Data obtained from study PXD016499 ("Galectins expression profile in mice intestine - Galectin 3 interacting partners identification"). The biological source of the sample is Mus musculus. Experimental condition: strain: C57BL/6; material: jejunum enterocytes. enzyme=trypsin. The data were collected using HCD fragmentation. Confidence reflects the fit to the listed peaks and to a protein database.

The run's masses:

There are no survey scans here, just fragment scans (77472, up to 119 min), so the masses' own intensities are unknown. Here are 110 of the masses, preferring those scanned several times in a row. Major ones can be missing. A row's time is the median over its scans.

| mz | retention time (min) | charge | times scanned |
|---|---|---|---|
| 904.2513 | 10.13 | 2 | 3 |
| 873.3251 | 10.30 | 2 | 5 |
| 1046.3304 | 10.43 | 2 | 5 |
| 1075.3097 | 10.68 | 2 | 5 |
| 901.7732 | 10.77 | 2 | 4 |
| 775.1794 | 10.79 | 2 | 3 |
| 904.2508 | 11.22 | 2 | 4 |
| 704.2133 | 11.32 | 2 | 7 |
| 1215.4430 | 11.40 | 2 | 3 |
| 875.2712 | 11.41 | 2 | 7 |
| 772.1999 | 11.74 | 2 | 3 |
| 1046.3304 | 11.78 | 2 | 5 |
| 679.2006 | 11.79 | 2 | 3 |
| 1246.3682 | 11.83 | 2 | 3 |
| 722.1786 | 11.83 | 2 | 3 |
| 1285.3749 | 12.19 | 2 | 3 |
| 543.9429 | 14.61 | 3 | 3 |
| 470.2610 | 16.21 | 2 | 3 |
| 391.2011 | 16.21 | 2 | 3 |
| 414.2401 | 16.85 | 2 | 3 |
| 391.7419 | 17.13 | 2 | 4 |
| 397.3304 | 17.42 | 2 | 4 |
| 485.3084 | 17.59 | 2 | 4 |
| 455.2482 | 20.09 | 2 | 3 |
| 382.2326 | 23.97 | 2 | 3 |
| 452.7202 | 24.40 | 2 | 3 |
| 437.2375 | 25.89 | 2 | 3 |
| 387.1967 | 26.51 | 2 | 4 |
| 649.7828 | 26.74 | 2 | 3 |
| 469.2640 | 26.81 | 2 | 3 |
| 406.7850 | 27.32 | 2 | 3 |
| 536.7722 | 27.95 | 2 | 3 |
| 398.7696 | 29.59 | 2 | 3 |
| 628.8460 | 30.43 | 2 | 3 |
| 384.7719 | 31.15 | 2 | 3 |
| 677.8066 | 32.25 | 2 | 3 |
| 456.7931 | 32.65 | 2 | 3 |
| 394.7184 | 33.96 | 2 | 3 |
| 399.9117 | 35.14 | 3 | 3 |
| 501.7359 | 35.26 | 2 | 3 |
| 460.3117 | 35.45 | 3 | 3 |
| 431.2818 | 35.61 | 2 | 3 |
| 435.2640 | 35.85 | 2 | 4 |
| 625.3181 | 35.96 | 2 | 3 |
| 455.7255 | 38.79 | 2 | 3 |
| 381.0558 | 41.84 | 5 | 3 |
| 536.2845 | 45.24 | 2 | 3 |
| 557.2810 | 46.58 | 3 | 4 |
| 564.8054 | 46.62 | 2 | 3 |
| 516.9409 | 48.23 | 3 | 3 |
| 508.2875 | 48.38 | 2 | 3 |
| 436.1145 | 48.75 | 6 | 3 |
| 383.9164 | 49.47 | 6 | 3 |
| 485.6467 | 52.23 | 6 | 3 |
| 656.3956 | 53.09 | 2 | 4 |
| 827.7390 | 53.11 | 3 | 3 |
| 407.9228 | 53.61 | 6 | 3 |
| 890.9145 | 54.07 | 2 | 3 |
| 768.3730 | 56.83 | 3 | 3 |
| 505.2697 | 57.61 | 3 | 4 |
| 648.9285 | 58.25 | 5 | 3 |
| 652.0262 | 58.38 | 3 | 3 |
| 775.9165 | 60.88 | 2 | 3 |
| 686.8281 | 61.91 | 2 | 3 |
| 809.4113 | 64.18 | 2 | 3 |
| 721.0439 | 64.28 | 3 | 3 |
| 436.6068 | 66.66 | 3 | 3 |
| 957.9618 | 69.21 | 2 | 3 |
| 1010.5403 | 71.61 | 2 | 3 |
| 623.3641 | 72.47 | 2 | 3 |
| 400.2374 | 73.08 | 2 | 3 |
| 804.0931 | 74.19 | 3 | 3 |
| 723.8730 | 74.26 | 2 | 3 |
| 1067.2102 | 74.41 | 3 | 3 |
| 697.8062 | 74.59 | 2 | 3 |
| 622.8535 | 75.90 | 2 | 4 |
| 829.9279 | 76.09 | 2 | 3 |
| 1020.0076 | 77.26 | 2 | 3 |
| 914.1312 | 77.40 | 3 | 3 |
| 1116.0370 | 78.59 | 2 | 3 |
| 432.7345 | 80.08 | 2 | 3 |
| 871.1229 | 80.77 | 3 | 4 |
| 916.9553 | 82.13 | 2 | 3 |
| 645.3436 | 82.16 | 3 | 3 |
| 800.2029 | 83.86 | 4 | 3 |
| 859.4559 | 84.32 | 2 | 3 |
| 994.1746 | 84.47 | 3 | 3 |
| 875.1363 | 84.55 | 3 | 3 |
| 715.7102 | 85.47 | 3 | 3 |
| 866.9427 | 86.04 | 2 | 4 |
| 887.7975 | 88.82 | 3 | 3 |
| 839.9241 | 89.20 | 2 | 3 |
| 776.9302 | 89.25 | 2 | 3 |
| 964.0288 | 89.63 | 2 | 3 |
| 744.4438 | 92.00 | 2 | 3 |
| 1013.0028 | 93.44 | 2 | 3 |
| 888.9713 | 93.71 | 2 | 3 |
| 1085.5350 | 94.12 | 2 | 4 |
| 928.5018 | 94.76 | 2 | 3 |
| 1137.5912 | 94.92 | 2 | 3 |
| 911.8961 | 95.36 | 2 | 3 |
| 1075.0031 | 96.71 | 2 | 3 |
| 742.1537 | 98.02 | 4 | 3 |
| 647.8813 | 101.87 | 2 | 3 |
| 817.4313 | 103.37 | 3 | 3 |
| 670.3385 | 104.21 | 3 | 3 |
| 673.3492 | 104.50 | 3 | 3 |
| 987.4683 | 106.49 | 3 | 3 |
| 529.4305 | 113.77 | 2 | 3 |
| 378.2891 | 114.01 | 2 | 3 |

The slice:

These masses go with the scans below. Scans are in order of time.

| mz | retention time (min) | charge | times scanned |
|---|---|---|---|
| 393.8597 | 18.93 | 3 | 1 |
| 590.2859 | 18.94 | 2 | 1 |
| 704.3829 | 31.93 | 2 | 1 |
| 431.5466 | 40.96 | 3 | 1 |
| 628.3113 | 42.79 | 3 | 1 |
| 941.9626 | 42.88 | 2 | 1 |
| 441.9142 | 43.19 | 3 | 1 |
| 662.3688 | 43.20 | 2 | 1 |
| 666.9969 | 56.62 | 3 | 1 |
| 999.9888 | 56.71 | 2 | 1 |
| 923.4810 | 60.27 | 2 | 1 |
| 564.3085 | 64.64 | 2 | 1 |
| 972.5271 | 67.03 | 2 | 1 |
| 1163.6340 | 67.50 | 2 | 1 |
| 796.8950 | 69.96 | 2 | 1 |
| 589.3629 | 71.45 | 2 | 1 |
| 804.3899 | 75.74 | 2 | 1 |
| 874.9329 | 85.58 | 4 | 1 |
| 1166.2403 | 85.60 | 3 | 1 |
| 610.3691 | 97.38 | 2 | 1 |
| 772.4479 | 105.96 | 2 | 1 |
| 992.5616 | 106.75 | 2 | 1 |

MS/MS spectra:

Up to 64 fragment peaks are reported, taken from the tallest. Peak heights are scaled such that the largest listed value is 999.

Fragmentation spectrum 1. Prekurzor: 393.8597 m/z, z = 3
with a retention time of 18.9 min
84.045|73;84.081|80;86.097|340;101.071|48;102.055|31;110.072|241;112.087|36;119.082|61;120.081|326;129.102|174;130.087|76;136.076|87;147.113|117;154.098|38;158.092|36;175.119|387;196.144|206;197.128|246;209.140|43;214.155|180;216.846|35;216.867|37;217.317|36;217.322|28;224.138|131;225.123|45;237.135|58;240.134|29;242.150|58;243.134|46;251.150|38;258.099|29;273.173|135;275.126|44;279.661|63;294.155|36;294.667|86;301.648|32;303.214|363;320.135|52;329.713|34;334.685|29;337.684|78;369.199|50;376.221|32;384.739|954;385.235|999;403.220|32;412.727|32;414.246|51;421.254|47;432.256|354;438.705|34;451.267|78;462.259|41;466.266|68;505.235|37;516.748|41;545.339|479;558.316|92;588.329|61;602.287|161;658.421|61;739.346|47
Peak labels:
m/z 175.119: y1 +R
m/z 505.235: y4 +SQD
m/z 602.287: y5 +P
m/z 301.648: y5²⁺
m/z 739.346: y6 +H
m/z 438.705: y7²⁺ +H
m/z 516.748: y9²⁺ +GV
m/z 158.092: y1-NH3
m/z 84.045: imm. Q-NH3
m/z 101.071: imm. Q
m/z 110.072: imm. H
m/z 112.087: imm. R-NH3
m/z 120.081: imm. F
Putative IDs:
- FGVHHPSQDR	99%

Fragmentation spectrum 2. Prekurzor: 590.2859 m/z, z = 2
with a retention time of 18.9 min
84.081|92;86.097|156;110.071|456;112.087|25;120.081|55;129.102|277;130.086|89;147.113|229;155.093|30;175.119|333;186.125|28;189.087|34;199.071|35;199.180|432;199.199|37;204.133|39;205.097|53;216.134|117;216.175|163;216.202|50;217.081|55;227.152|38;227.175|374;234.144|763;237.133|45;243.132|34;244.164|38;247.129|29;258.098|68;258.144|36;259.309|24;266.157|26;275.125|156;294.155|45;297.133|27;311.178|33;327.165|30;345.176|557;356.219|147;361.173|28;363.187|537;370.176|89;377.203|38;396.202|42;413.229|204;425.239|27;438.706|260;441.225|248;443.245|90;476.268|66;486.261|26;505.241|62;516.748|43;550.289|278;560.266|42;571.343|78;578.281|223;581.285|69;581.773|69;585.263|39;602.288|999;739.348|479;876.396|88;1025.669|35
The same neutral mass as scan 1, at another charge and at about the same time. Shared peaks include scan 1's y1, y4, y5, y6, y7²⁺ and y9²⁺.
Peak labels:
m/z 175.119: y1 +R
m/z 505.241: y4 +SQD
m/z 602.288: y5 +P
m/z 739.348: y6 +H
m/z 370.176: y6²⁺
m/z 876.396: y7 +H
m/z 438.706: y7²⁺
m/z 516.748: y9²⁺ +GV
m/z 205.097: b2 +FG
m/z 441.225: b4 +VH
m/z 578.281: b5 +H
m/z 585.263: y5-NH3
m/z 361.173: y6-H2O²⁺
m/z 560.266: b5-H2O
m/z 413.229: a4
m/z 550.289: a5
m/z 581.285: parent-H2O²⁺
m/z 581.773: parent-NH3²⁺
m/z 294.155: GVH internal
m/z 110.071: imm. H
m/z 112.087: imm. R-NH3
m/z 120.081: imm. F
Putative IDs:
- FGVHHPSQDR	99%

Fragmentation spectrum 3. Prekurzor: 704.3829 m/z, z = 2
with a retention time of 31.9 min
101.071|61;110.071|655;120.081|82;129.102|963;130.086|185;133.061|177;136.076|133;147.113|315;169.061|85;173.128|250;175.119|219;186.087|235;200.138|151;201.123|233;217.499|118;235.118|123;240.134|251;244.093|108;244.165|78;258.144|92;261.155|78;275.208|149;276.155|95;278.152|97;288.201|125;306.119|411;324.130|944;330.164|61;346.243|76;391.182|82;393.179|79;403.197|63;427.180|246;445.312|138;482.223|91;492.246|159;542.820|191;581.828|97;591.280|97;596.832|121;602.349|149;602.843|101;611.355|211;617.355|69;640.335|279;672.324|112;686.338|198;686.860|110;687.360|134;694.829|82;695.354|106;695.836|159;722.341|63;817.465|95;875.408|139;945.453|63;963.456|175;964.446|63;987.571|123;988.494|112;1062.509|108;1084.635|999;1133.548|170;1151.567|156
Peak labels:
m/z 147.113: y1 +K
m/z 275.208: y2 +K
m/z 346.243: y3 +A
m/z 445.312: y4 +V
m/z 617.355: y6 +GD
m/z 817.465: y8 +SI
m/z 987.571: y10 +GL
m/z 1084.635: y11 +P
m/z 542.820: y11²⁺
m/z 611.355: y12²⁺ +H
m/z 324.130: b3 +GEH
m/z 591.280: b6 +PGL
m/z 963.456: b10
m/z 482.223: b10²⁺
m/z 1062.509: b11 +V
m/z 1133.548: b12 +A
m/z 129.102: y1-H2O
m/z 130.086: y1-NH3
m/z 602.349: y12-H2O²⁺
m/z 602.843: y12-NH3²⁺
m/z 169.061: b2-H2O
m/z 306.119: b3-H2O
m/z 945.453: b10-H2O
m/z 173.128: LS-CO internal
m/z 200.138: AK internal
m/z 201.123: LS internal
m/z 235.118: HP internal
m/z 240.134: GLS-H2O internal
m/z 258.144: GLS internal
m/z 110.071: imm. H
Putative IDs:
- GEHPGLSIGDVAKK	99%

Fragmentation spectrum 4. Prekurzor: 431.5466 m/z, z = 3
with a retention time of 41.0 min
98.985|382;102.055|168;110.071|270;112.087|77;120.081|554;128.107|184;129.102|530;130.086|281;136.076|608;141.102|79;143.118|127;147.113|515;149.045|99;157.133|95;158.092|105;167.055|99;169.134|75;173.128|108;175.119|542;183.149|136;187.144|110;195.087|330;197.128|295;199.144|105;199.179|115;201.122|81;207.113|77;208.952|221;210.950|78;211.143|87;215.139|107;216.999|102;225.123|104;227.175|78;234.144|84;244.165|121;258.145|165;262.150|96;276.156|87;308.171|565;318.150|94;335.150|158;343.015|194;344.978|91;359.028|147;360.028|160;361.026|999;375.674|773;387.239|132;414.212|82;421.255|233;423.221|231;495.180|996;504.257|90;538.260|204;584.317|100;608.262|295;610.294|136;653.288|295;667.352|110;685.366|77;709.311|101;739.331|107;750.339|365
Peak labels:
m/z 175.119: y1 +R
m/z 335.150: y2 +C(+57.02)
m/z 495.180: y3 +C(+57.02)
m/z 608.262: y4 +L
m/z 709.311: y5 +T
m/z 195.087: b2 +GH
m/z 308.171: b3 +L
m/z 421.255: b4 +L
m/z 584.317: b5 +Y
m/z 685.366: b6 +T
m/z 158.092: y1-NH3
m/z 667.352: b6-H2O
m/z 110.071: imm. H
m/z 112.087: imm. R-NH3
m/z 136.076: imm. Y
Putative IDs:
- GHLLYTLC(+57.02)C(+57.02)R	50%
- GHLIYTLC(+57.02)C(+57.02)R	50%
These differ only by I and L, which have the same mass.

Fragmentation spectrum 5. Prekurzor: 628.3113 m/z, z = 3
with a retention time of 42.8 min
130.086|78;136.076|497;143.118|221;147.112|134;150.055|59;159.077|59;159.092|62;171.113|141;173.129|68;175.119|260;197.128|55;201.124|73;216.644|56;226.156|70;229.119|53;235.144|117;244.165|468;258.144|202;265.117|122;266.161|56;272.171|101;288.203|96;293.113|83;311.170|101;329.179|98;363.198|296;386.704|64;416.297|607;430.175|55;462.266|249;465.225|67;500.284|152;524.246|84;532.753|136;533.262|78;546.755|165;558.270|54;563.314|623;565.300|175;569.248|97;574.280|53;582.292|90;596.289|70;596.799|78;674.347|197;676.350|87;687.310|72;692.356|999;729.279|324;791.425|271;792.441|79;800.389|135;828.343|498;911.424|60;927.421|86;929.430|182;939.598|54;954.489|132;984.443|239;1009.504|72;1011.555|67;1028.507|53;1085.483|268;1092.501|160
Peak labels:
m/z 175.119: y1 +R
m/z 363.198: y3 +TS
m/z 462.266: y4 +V
m/z 563.314: y5 +T
m/z 692.356: y6 +E
m/z 791.425: y7 +V
m/z 954.489: y8 +Y
m/z 293.113: b2 +YE
m/z 430.175: b3 +H
m/z 558.270: b4 +K
m/z 687.310: b5 +E
m/z 800.389: b6 +I
m/z 929.430: b7 +E
m/z 465.225: b7²⁺
m/z 1092.501: b8 +Y
m/z 546.755: b8²⁺
m/z 596.289: b9²⁺ +V
m/z 674.347: y6-H2O
m/z 533.262: y9-H2O²⁺
m/z 911.424: b7-H2O
m/z 265.117: a2
m/z 173.129: TV-CO internal
m/z 201.124: TV internal
m/z 229.119: VE internal
m/z 258.144: KE internal
m/z 266.161: HK internal
m/z 524.246: EHKE internal
m/z 136.076: imm. Y
Putative IDs:
- YEHKEIEYVETVTSR	99%

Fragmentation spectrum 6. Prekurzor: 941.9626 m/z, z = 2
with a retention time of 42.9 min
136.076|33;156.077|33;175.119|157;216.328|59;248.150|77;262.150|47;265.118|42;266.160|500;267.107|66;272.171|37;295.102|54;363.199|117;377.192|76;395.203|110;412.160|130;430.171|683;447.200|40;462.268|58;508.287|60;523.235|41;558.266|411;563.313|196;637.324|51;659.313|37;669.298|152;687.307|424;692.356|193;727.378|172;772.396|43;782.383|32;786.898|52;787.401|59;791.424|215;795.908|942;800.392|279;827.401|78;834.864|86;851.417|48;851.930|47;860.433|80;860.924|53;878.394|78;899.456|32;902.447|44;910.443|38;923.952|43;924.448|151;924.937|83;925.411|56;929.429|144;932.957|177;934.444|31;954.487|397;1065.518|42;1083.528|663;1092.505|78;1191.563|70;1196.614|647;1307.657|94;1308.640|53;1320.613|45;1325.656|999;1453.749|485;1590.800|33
The same neutral mass as scan 5, in a different charge state and at about the same time. The peaks in common include that scan's b8, y1, y3, y4, y5, y6, y7 and y8.
Peak labels:
m/z 175.119: y1 +R
m/z 262.150: y2 +S
m/z 363.199: y3 +T
m/z 462.268: y4 +V
m/z 563.313: y5 +T
m/z 692.356: y6 +E
m/z 791.424: y7 +V
m/z 954.487: y8 +Y
m/z 1083.528: y9 +E
m/z 1196.614: y10 +I
m/z 1325.656: y11 +E
m/z 1453.749: y12 +K
m/z 727.378: y12²⁺
m/z 1590.800: y13 +H
m/z 795.908: y13²⁺
m/z 860.433: y14²⁺ +E
m/z 430.171: b3 +YEH
m/z 558.266: b4 +K
m/z 687.307: b5 +E
m/z 800.392: b6 +I
m/z 929.429: b7 +E
m/z 1092.505: b8 +Y
m/z 1191.563: b9 +V
m/z 1320.613: b10 +E
m/z 1065.518: y9-H2O
m/z 1308.640: y11-NH3
m/z 786.898: y13-H2O²⁺
m/z 787.401: y13-NH3²⁺
m/z 851.417: y14-H2O²⁺
m/z 412.160: b3-H2O
m/z 669.298: b5-H2O
m/z 782.383: b6-H2O
m/z 265.118: a2
m/z 659.313: a5
m/z 772.396: a6
m/z 932.957: parent-H2O²⁺
m/z 266.160: HK internal
m/z 267.107: EH internal
m/z 377.192: EHK-H2O internal
m/z 395.203: EHK internal
m/z 508.287: HKEI internal
m/z 136.076: imm. Y
Putative IDs:
- YEHKEIEYVETVTSR	99%

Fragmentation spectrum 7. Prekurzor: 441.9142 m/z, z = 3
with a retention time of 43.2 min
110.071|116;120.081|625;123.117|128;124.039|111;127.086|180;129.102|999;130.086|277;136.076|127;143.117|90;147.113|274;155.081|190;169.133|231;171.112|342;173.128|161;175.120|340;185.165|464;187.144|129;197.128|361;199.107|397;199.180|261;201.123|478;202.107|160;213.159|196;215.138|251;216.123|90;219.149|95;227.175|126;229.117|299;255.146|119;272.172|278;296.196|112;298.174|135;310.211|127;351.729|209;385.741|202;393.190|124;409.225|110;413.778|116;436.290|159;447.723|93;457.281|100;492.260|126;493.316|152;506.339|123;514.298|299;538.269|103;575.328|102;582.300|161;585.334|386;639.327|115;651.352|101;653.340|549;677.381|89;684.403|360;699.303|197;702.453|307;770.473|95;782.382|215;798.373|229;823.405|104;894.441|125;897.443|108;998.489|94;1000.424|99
Peak labels:
m/z 175.120: y1 +R
m/z 699.303: y5
m/z 798.373: y6 +V
m/z 897.443: y7 +V
m/z 998.489: y8 +T
m/z 213.159: b2 +IV
m/z 185.165: a2
m/z 110.071: imm. H
Putative IDs:
- IVITVVEEHER	90%

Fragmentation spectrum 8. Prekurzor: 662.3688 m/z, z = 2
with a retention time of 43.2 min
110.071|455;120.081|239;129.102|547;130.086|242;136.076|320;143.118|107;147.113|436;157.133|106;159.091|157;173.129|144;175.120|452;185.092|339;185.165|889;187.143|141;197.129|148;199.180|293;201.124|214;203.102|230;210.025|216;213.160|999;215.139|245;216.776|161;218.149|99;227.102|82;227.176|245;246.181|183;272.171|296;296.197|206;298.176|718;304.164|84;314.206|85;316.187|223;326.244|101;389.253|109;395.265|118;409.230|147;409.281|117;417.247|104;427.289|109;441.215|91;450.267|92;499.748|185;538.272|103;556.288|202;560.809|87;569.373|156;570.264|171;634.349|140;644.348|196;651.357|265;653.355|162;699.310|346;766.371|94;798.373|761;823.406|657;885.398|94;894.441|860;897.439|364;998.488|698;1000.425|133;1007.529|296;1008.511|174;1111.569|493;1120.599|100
Same neutral mass as scan 7, at another charge and at about the same time. Shared peaks include scan 7's b2, y1, y5, y6, y7 and y8.
Peak labels:
m/z 175.120: y1 +R
m/z 304.164: y2 +E
m/z 441.215: y3 +H
m/z 570.264: y4 +E
m/z 699.310: y5 +E
m/z 798.373: y6 +V
m/z 897.439: y7 +V
m/z 998.488: y8 +T
m/z 499.748: y8²⁺
m/z 1111.569: y9 +I
m/z 556.288: y9²⁺
m/z 213.160: b2 +IV
m/z 326.244: b3 +I
m/z 427.289: b4 +T
m/z 409.281: b4-H2O
m/z 185.165: a2
m/z 653.355: parent-H2O²⁺
m/z 296.197: VIT-H2O internal
m/z 314.206: VIT internal
m/z 110.071: imm. H
Putative IDs:
- IVITVVEEHER	99%

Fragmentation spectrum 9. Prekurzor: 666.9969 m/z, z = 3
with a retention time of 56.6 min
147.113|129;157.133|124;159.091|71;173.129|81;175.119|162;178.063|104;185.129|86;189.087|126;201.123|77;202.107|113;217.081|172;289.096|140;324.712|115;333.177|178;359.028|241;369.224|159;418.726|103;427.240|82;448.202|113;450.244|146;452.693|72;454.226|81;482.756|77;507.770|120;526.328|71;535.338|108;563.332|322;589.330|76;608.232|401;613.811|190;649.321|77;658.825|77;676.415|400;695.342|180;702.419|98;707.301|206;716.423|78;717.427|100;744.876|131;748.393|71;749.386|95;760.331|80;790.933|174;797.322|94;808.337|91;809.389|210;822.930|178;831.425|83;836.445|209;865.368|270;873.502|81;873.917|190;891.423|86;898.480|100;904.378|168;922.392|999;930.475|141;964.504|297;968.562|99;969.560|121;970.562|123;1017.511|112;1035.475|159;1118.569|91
Peak labels:
m/z 147.113: y1 +K
m/z 333.177: y3 +GE
m/z 448.202: y4 +D
m/z 608.232: y5 +C(+57.02)
m/z 707.301: y6 +V
m/z 865.368: y8 +GT
m/z 922.392: y9 +G
m/z 1035.475: y10 +L
m/z 185.129: b2 +AL
m/z 450.244: b4 +QH
m/z 563.332: b5 +I
m/z 676.415: b6 +I
m/z 836.445: b7 +C(+57.02)
m/z 418.726: b7²⁺
m/z 964.504: b8 +Q
m/z 482.756: b8²⁺
m/z 904.378: y9-H2O
m/z 452.693: y9-H2O²⁺
m/z 157.133: a2
m/z 535.338: a5
m/z 173.129: TV-CO internal
m/z 201.123: TV internal
m/z 289.096: C(+57.02)Q internal
Putative IDs:
- ALQHIIC(+57.02)QLGGTVC(+57.02)DGEK	99%

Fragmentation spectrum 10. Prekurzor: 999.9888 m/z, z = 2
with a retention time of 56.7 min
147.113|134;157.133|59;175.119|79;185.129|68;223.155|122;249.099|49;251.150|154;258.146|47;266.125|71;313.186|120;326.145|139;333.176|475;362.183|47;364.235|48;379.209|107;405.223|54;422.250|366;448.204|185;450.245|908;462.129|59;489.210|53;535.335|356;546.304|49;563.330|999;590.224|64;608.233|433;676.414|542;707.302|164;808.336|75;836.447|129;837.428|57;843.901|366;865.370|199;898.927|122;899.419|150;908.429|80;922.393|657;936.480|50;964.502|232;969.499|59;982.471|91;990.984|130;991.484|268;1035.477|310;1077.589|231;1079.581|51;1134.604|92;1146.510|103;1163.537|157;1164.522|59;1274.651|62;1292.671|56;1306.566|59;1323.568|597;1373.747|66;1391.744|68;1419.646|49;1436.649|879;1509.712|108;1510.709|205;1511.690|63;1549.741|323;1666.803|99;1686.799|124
The same neutral mass as scan 9, in a different charge state and at about the same time. The peaks in common include that scan's y1, y3, y4, y5, y6, y8, y9 and y10.
Peak labels:
m/z 147.113: y1 +K
m/z 333.176: y3 +GE
m/z 448.204: y4 +D
m/z 608.233: y5 +C(+57.02)
m/z 707.302: y6 +V
m/z 865.370: y8 +GT
m/z 922.393: y9 +G
m/z 1035.477: y10 +L
m/z 1163.537: y11 +Q
m/z 1323.568: y12 +C(+57.02)
m/z 1436.649: y13 +I
m/z 1549.741: y14 +I
m/z 1686.799: y15 +H
m/z 843.901: y15²⁺
m/z 185.129: b2 +AL
m/z 313.186: b3 +Q
m/z 450.245: b4 +H
m/z 563.330: b5 +I
m/z 676.414: b6 +I
m/z 836.447: b7 +C(+57.02)
m/z 964.502: b8 +Q
m/z 1077.589: b9 +L
m/z 1134.604: b10 +G
m/z 1292.671: b12 +GT
m/z 1391.744: b13 +V
m/z 1666.803: b15 +C(+57.02)D
m/z 258.146: y2-H2O
m/z 590.224: y5-H2O
m/z 1146.510: y11-NH3
m/z 898.927: y16-H2O²⁺
m/z 899.419: y16-NH3²⁺
m/z 546.304: b5-NH3
m/z 157.133: a2
m/z 422.250: a4
m/z 535.335: a5
m/z 990.984: parent-H2O²⁺
m/z 991.484: parent-NH3²⁺
m/z 223.155: HI-CO internal
m/z 251.150: HI internal
m/z 266.125: QH internal
m/z 364.235: HII internal
m/z 379.209: LQH internal
m/z 462.129: C(+57.02)DGE internal
Putative IDs:
- ALQHIIC(+57.02)QLGGTVC(+57.02)DGEK	99%

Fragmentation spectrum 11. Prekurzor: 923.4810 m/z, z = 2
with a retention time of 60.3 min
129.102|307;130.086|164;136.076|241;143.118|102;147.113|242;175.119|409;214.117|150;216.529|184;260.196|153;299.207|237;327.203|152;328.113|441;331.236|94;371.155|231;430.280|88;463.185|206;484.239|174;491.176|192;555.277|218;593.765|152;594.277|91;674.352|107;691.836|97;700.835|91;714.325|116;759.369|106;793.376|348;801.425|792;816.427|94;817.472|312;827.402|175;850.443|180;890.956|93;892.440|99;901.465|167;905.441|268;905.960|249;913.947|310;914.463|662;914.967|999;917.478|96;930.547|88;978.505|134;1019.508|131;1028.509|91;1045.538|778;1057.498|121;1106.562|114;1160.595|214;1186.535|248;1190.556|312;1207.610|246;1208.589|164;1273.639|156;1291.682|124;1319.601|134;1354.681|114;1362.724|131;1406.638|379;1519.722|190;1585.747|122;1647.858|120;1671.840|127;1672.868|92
Peak labels:
m/z 175.119: y1 +R
m/z 816.427: y8
m/z 917.478: y9 +T
m/z 1045.538: y10 +Q
m/z 1273.639: y12 +LD
m/z 1647.858: y15 +NFI
m/z 801.425: b6
m/z 1671.840: b15
m/z 1028.509: y10-NH3
m/z 914.967: parent-NH3²⁺
m/z 214.117: AAA internal
Putative IDs:
- (+42.01)-RNFILDQTNVSAAAQR	35%

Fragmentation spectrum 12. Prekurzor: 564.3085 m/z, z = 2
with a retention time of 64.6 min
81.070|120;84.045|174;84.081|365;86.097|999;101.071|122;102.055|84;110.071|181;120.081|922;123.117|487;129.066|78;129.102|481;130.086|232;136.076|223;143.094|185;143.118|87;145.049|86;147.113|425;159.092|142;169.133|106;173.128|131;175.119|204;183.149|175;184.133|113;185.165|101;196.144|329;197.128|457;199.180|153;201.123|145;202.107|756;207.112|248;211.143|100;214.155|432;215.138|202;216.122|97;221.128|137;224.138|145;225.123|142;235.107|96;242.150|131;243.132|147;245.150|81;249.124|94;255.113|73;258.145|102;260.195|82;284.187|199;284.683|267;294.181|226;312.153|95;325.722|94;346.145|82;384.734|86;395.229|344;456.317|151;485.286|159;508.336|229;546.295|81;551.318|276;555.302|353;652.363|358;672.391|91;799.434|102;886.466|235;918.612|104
Peak labels:
m/z 147.113: y1 +K
m/z 294.181: y2 +F
m/z 395.229: y3 +T
m/z 551.318: y5 +GV
m/z 652.363: y6 +T
m/z 799.434: y7 +F
m/z 886.466: y8 +S
m/z 242.150: b2 +QL
m/z 129.102: y1-H2O
m/z 130.086: y1-NH3
m/z 224.138: b2-H2O
m/z 225.123: b2-NH3
m/z 312.153: b3-NH3
m/z 101.071: a1
m/z 214.155: a2
m/z 555.302: parent-H2O²⁺
m/z 258.145: TGV internal
m/z 84.045: imm. Q-NH3
m/z 84.081: imm. K-NH3
m/z 86.097: imm. L/I
m/z 120.081: imm. F
Putative IDs:
- QLSFTGVTFK	99%

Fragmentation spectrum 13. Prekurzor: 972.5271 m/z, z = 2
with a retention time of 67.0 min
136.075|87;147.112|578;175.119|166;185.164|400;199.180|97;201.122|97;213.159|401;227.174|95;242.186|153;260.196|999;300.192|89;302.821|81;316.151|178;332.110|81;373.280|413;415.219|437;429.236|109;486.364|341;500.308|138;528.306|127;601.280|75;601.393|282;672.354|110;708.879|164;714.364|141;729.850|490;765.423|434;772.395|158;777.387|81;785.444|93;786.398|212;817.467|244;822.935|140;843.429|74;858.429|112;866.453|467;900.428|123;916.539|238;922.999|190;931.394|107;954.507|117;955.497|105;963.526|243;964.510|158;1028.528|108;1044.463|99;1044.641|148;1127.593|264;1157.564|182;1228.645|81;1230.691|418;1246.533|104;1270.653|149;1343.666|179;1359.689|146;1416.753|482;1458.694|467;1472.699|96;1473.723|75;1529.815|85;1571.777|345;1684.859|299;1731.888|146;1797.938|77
Peak labels:
m/z 147.112: y1 +K
m/z 260.196: y2 +I
m/z 373.280: y3 +I
m/z 486.364: y4 +I
m/z 601.393: y5 +D
m/z 817.467: y7 +TD
m/z 916.539: y8 +V
m/z 1230.691: y11 +GEK
m/z 1416.753: y13 +GE
m/z 708.879: y13²⁺
m/z 765.423: y14²⁺ +L
m/z 822.935: y15²⁺ +D
m/z 1731.888: y16 +S
m/z 866.453: y16²⁺
m/z 922.999: y17²⁺ +L
m/z 213.159: b2 +VL
m/z 300.192: b3 +S
m/z 415.219: b4 +D
m/z 528.306: b5 +L
m/z 714.364: b7 +GE
m/z 900.428: b9 +GE
m/z 1028.528: b10 +K
m/z 1127.593: b11 +V
m/z 1228.645: b12 +T
m/z 1343.666: b13 +D
m/z 1458.694: b14 +D
m/z 729.850: b14²⁺
m/z 1571.777: b15 +I
m/z 786.398: b15²⁺
m/z 1684.859: b16 +I
m/z 1797.938: b17 +I
m/z 242.186: y2-H2O
m/z 777.387: b15-H2O²⁺
m/z 185.164: a2
m/z 500.308: a5
m/z 963.526: parent-H2O²⁺
m/z 199.180: II-CO internal
m/z 201.122: LS internal
m/z 227.174: II internal
m/z 316.151: LSD internal
m/z 332.110: TDD internal
m/z 429.236: LSDL internal
Putative IDs:
- VLSDLGEGEKVTDDIIIK	99%

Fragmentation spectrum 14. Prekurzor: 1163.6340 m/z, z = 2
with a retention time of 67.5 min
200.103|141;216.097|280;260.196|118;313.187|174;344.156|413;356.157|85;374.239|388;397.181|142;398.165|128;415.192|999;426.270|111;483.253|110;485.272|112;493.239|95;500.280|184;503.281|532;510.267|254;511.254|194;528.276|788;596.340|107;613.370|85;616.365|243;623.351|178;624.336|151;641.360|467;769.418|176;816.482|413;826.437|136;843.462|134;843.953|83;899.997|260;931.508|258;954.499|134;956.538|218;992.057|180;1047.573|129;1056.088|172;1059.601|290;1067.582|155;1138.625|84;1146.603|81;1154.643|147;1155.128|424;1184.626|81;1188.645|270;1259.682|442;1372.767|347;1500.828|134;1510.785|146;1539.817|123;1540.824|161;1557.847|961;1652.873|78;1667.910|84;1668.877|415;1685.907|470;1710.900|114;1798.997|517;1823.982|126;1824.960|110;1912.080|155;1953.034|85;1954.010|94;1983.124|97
Peak labels:
m/z 260.196: y2 +LK
m/z 374.239: y3 +N
m/z 503.281: y4 +E
m/z 616.365: y5 +I
m/z 816.482: y7 +SL
m/z 931.508: y8 +D
m/z 1059.601: y9 +K
m/z 1188.645: y10 +E
m/z 1259.682: y11 +A
m/z 1372.767: y12 +L
m/z 1500.828: y13 +Q
m/z 1557.847: y14 +G
m/z 1685.907: y15 +Q
m/z 843.462: y15²⁺
m/z 1798.997: y16 +L
m/z 899.997: y16²⁺
m/z 1912.080: y17 +L
m/z 956.538: y17²⁺
m/z 1983.124: y18 +A
m/z 992.057: y18²⁺
m/z 1056.088: y19²⁺ +Q
m/z 216.097: b2 +SQ
m/z 344.156: b3 +Q
m/z 415.192: b4 +A
m/z 528.276: b5 +L
m/z 641.360: b6 +L
m/z 769.418: b7 +Q
m/z 826.437: b8 +G
m/z 954.499: b9 +Q
m/z 1067.582: b10 +L
m/z 1138.625: b11 +A
m/z 1510.785: b14 +EKD
m/z 1710.900: b16 +SL
m/z 1823.982: b17 +I
m/z 1953.034: b18 +E
m/z 485.272: y4-H2O
m/z 1540.824: y14-NH3
m/z 1668.877: y15-NH3
m/z 1047.573: y19-NH3²⁺
m/z 397.181: b4-H2O
m/z 398.165: b4-NH3
m/z 510.267: b5-H2O
m/z 511.254: b5-NH3
m/z 623.351: b6-H2O
m/z 624.336: b6-NH3
m/z 500.280: a5
m/z 613.370: a6
m/z 1155.128: parent-NH3²⁺
m/z 200.103: QA internal
m/z 313.187: QAL internal
m/z 426.270: QALL internal
Putative IDs:
- SQQALLQGQLAEKDSLIENLK	99%

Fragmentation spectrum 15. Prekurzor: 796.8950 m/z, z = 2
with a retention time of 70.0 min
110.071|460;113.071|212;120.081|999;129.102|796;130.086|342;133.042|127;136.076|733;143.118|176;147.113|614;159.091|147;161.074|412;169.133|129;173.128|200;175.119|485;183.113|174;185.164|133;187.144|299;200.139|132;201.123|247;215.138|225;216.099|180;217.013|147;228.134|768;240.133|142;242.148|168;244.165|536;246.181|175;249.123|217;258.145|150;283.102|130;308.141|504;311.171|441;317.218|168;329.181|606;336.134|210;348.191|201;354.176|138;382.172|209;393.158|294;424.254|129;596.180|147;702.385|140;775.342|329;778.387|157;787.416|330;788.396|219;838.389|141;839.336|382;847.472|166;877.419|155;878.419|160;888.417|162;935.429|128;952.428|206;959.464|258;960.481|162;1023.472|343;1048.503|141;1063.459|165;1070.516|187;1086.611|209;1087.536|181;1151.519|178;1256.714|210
Peak labels:
m/z 147.113: y1 +K
m/z 244.165: y2 +P
m/z 839.336: y6
m/z 952.428: y7 +I
m/z 1151.519: y9 +QA
m/z 228.134: b2 +IN
m/z 329.181: b3 +T
m/z 129.102: y1-H2O
m/z 130.086: y1-NH3
m/z 775.342: y6-CH4SO
m/z 959.464: y8-CH4SO
m/z 311.171: b3-H2O
m/z 424.254: b4-H2O
m/z 200.139: a2
m/z 596.180: WM(+15.99)M(+15.99)D internal
m/z 159.091: imm. W
Putative IDs:
- INTLQAIWM(+15.99)M(+15.99)DPK	99%

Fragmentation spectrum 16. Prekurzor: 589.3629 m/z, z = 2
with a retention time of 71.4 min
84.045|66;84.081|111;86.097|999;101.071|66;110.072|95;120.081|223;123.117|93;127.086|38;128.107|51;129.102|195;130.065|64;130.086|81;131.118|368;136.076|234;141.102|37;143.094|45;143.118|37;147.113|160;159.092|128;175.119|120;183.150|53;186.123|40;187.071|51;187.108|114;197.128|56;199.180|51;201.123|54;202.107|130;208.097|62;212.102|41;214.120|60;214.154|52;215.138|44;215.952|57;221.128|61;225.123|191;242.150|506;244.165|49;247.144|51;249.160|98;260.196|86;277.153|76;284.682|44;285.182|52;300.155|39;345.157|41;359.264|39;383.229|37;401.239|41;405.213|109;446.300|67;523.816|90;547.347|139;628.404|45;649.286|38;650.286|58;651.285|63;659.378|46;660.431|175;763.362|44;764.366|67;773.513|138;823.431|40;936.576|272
Peak labels:
m/z 147.113: y1 +K
m/z 260.196: y2 +L
m/z 359.264: y3 +V
m/z 446.300: y4 +S
m/z 547.347: y5 +T
m/z 660.431: y6 +I
m/z 773.513: y7 +I
m/z 936.576: y8 +Y
m/z 242.150: b2 +LQ
m/z 405.213: b3 +Y
m/z 129.102: y1-H2O
m/z 130.086: y1-NH3
m/z 523.816: y9-H2O²⁺
m/z 225.123: b2-NH3
m/z 214.154: a2
m/z 187.108: SV internal
m/z 197.128: IT-H2O internal
m/z 215.138: IT internal
m/z 249.160: YI-CO internal
m/z 277.153: YI internal
m/z 401.239: ITSV internal
m/z 84.045: imm. Q-NH3
m/z 84.081: imm. K-NH3
m/z 86.097: imm. L/I
m/z 101.071: imm. Q
m/z 136.076: imm. Y
Putative IDs:
- LQYIITSVLK	99%

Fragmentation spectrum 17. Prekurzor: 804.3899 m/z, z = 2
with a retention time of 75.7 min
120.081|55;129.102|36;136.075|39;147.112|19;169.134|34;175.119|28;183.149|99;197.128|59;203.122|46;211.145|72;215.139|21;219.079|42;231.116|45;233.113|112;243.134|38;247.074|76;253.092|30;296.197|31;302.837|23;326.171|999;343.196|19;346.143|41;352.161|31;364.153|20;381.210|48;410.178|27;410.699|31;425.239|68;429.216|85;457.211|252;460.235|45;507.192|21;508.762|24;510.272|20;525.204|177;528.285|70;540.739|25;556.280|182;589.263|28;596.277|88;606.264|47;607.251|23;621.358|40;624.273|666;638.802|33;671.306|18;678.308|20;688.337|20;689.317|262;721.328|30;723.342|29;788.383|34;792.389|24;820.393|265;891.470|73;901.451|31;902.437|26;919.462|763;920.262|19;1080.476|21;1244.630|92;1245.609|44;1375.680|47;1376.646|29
Peak labels:
m/z 233.113: y2 +VD
m/z 364.153: y3 +M
m/z 689.317: y6 +PLD
m/z 788.383: y7 +V
m/z 410.178: b4
m/z 525.204: b5 +D
m/z 624.273: b6 +V
m/z 721.328: b7 +P
m/z 820.393: b8 +V
m/z 410.699: b8²⁺
m/z 919.462: b9 +V
m/z 460.235: b9²⁺
m/z 508.762: b10²⁺ +P
m/z 1244.630: b12 +LD
m/z 688.337: b13²⁺ +M
m/z 346.143: y3-H2O
m/z 671.306: y6-H2O
m/z 507.192: b5-H2O
m/z 606.264: b6-H2O
m/z 607.251: b6-NH3
m/z 352.161: b7-H2O²⁺
m/z 901.451: b9-H2O
m/z 902.437: b9-NH3
m/z 596.277: a6
m/z 891.470: a9
m/z 169.134: VP-CO internal
m/z 183.149: PL-CO internal
m/z 197.128: VP internal
m/z 203.122: MV-CO internal
m/z 211.145: PL internal
m/z 219.079: DM-CO internal
m/z 231.116: MV internal
m/z 247.074: DM internal
m/z 253.092: HD internal
m/z 296.197: VPV internal
m/z 326.171: PLD internal
m/z 425.239: VPLD internal
m/z 457.211: PLDM internal
m/z 556.280: PLDMV internal
m/z 621.358: PVVPLD internal
Putative IDs:
- GSQHDVPVVPLDMVD	99%

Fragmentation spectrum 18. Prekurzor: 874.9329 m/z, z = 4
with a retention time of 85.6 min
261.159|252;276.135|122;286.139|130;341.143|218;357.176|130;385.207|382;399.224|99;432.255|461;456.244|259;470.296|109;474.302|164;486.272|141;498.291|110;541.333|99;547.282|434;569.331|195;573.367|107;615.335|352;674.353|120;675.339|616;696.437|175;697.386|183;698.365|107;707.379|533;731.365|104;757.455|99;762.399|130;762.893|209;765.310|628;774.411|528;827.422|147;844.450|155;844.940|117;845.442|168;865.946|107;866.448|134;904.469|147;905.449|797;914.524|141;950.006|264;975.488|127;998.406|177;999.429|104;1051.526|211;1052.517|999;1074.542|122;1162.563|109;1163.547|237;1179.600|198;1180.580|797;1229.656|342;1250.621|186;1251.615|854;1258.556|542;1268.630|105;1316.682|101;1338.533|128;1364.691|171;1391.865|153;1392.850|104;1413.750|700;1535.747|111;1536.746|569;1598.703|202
Peak labels:
m/z 474.302: y4
m/z 573.367: y5 +V
m/z 914.524: y8 +NNL
m/z 1229.656: y11 +PSM
m/z 615.335: y11²⁺
m/z 1316.682: y12 +S
m/z 1413.750: y13 +P
m/z 707.379: y13²⁺
m/z 844.940: y15²⁺ +FQ
m/z 950.006: y17²⁺ +PL
m/z 261.159: b2 +FI
m/z 1258.556: b10
m/z 1598.703: b13 +PEN
m/z 698.365: y13-H2O²⁺
m/z 762.399: y14-H2O²⁺
m/z 762.893: y14-NH3²⁺
m/z 286.139: LDG internal
m/z 341.143: PEN internal
m/z 399.224: ILDG internal
m/z 486.272: PLFQ internal
m/z 845.442: y15²⁺ M+1
Putative IDs:
- FILDGWHEMEPENPLFQPSPSMNNLVAQKK	90%
Looks chimeric with: IVGDLAQFMVQNGLSR (2+, m/z 874.46): b4 385.207, y4 432.255, b5 498.291, b6 569.331, y6 674.353, b7 697.386, b8 844.450, y8 904.469, b9 975.488, y9 1051.526, y11 1250.621

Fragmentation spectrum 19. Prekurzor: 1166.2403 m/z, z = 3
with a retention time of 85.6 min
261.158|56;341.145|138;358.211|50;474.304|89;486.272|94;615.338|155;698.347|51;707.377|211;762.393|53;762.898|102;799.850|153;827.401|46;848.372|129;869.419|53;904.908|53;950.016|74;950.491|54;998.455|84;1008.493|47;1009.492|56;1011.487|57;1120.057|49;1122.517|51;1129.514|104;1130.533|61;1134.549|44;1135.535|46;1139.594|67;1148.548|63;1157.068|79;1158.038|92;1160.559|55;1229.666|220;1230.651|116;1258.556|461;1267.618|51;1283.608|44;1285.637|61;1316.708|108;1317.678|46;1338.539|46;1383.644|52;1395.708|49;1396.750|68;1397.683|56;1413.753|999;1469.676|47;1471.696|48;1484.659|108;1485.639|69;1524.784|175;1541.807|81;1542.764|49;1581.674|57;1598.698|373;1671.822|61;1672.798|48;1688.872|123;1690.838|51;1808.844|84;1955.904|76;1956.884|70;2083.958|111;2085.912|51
Same neutral mass as scan 18, at another charge and at about the same time. Shared peaks include scan 18's b13, y4, y11, y11²⁺, y12, y13, y13²⁺ and y17²⁺.
Peak labels:
m/z 474.304: y4
m/z 1229.666: y11
m/z 615.338: y11²⁺
m/z 1316.708: y12 +S
m/z 1413.753: y13 +P
m/z 707.377: y13²⁺
m/z 1541.807: y14 +Q
m/z 1688.872: y15 +F
m/z 950.016: y17²⁺ +PL
m/z 261.158: b2 +FI
m/z 869.419: b7
m/z 1129.514: b9 +EM
m/z 1258.556: b10 +E
m/z 1484.659: b12 +PE
m/z 1598.698: b13 +N
m/z 799.850: b13²⁺
m/z 848.372: b14²⁺ +P
m/z 1808.844: b15 +L
m/z 904.908: b15²⁺
m/z 1955.904: b16 +F
m/z 2083.958: b17 +Q
m/z 1524.784: y14-NH3
m/z 762.393: y14-H2O²⁺
m/z 762.898: y14-NH3²⁺
m/z 1581.674: b13-NH3
m/z 1160.559: parent-NH3³⁺
m/z 341.145: PEN internal
m/z 358.211: PLF internal
m/z 486.272: PLFQ internal
m/z 698.347: PENPLF internal
Putative IDs:
- FILDGWHEMEPENPLFQPSPSMNNLVAQKK	90%

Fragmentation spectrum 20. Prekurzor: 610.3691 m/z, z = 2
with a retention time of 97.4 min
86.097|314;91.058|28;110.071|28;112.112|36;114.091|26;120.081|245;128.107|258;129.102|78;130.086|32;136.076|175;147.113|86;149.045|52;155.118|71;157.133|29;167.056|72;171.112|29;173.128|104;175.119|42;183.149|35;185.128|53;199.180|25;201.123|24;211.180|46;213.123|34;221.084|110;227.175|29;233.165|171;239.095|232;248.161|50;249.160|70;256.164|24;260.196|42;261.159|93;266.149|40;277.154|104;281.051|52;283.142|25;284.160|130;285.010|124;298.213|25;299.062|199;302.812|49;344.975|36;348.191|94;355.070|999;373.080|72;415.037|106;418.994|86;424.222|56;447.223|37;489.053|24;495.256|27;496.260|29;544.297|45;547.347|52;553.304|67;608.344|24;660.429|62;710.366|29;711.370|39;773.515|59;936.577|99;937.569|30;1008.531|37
Relative to scan 16, this peptide measures about 42.01 Da heavier. Shared peaks include that scan's y1, y2, y5, y6, y7 and y8. Moved by the same mass: that scan's b2 to 284.160, b3 to 447.223.
Peak labels:
m/z 147.113: y1 +K
m/z 260.196: y2 +L
m/z 547.347: y5 +TSV
m/z 660.429: y6 +I
m/z 773.515: y7 +I
m/z 936.577: y8 +Y
m/z 284.160: b2 +(+42.01)-LQ
m/z 447.223: b3 +Y
m/z 129.102: y1-H2O
m/z 130.086: y1-NH3
m/z 266.149: b2-H2O
m/z 128.107: a1
m/z 256.164: a2
m/z 86.097: imm. L/I
m/z 136.076: imm. Y
Putative IDs:
- (+42.01)-LQYIITSVLK	70%

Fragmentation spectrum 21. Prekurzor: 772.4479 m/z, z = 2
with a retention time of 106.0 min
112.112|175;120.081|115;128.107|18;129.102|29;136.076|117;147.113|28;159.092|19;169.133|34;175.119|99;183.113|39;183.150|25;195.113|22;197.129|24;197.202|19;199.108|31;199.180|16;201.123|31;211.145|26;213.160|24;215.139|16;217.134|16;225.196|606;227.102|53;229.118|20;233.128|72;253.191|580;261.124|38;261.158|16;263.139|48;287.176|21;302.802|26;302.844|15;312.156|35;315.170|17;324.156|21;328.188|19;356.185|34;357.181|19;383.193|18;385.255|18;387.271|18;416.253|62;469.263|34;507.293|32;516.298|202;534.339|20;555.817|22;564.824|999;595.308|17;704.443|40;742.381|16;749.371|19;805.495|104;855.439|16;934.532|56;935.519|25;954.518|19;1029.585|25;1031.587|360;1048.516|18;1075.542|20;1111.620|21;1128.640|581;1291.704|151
Peak labels:
m/z 175.119: y1 +R
m/z 387.271: y3 +LV
m/z 534.339: y4 +F
m/z 704.443: y6 +GL
m/z 805.495: y7 +T
m/z 934.532: y8 +E
m/z 1031.587: y9 +P
m/z 516.298: y9²⁺
m/z 1128.640: y10 +P
m/z 564.824: y10²⁺
m/z 1291.704: y11 +Y
m/z 253.191: b2 +(+26.02)-LL
m/z 416.253: b3 +Y
m/z 507.293: y9-H2O²⁺
m/z 1111.620: y10-NH3
m/z 555.817: y10-H2O²⁺
m/z 112.112: a1
m/z 225.196: a2
m/z 195.113: PP internal
m/z 199.108: PE-CO internal
m/z 213.160: LV internal
m/z 227.102: PE internal
m/z 233.128: YP-CO internal
m/z 261.124: YP internal
m/z 261.158: LF internal
m/z 324.156: PPE internal
m/z 595.308: PPETGL internal
m/z 120.081: imm. F
m/z 136.076: imm. Y
Putative IDs:
- (+26.02)-LLYPPETGLFLVR	85%

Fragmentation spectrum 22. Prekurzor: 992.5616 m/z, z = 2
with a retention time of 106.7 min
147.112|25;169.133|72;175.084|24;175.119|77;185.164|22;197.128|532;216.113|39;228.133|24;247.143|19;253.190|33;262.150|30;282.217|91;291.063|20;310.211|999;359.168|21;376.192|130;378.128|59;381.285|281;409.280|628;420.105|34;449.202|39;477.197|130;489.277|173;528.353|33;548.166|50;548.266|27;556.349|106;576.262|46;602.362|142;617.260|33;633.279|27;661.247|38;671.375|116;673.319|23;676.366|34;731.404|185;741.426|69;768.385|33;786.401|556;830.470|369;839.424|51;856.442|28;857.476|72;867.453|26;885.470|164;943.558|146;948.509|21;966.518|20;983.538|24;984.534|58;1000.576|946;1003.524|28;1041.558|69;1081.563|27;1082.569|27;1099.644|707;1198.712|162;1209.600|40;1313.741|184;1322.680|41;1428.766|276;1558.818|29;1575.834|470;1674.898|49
Peak labels: nothing assigned
Putative IDs: unidentified

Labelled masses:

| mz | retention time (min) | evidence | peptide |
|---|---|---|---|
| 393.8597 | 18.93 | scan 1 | FGVHHPSQDR |
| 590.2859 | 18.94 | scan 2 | FGVHHPSQDR |
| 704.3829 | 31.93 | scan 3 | GEHPGLSIGDVAKK |
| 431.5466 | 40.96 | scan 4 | GHLLYTLC(+57.02)C(+57.02)R (I or L uncertain) |
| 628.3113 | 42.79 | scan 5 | YEHKEIEYVETVTSR |
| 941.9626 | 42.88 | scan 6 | YEHKEIEYVETVTSR |
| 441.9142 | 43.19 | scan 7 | IVITVVEEHER |
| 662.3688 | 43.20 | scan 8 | IVITVVEEHER |
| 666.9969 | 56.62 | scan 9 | ALQHIIC(+57.02)QLGGTVC(+57.02)DGEK |
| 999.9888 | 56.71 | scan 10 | ALQHIIC(+57.02)QLGGTVC(+57.02)DGEK |
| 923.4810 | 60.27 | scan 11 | (+42.01)-RNFILDQTNVSAAAQR (only a guess) |
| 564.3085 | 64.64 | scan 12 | QLSFTGVTFK |
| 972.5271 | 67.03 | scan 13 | VLSDLGEGEKVTDDIIIK |
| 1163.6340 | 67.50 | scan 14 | SQQALLQGQLAEKDSLIENLK |
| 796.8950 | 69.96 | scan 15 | INTLQAIWM(+15.99)M(+15.99)DPK |
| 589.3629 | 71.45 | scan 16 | LQYIITSVLK |
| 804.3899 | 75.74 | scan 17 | GSQHDVPVVPLDMVD |
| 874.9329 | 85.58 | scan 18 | FILDGWHEMEPENPLFQPSPSMNNLVAQKK |
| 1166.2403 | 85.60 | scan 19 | FILDGWHEMEPENPLFQPSPSMNNLVAQKK |
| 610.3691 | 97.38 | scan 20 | (+42.01)-LQYIITSVLK (uncertain) |
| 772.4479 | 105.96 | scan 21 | (+26.02)-LLYPPETGLFLVR |
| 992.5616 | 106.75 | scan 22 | not assigned |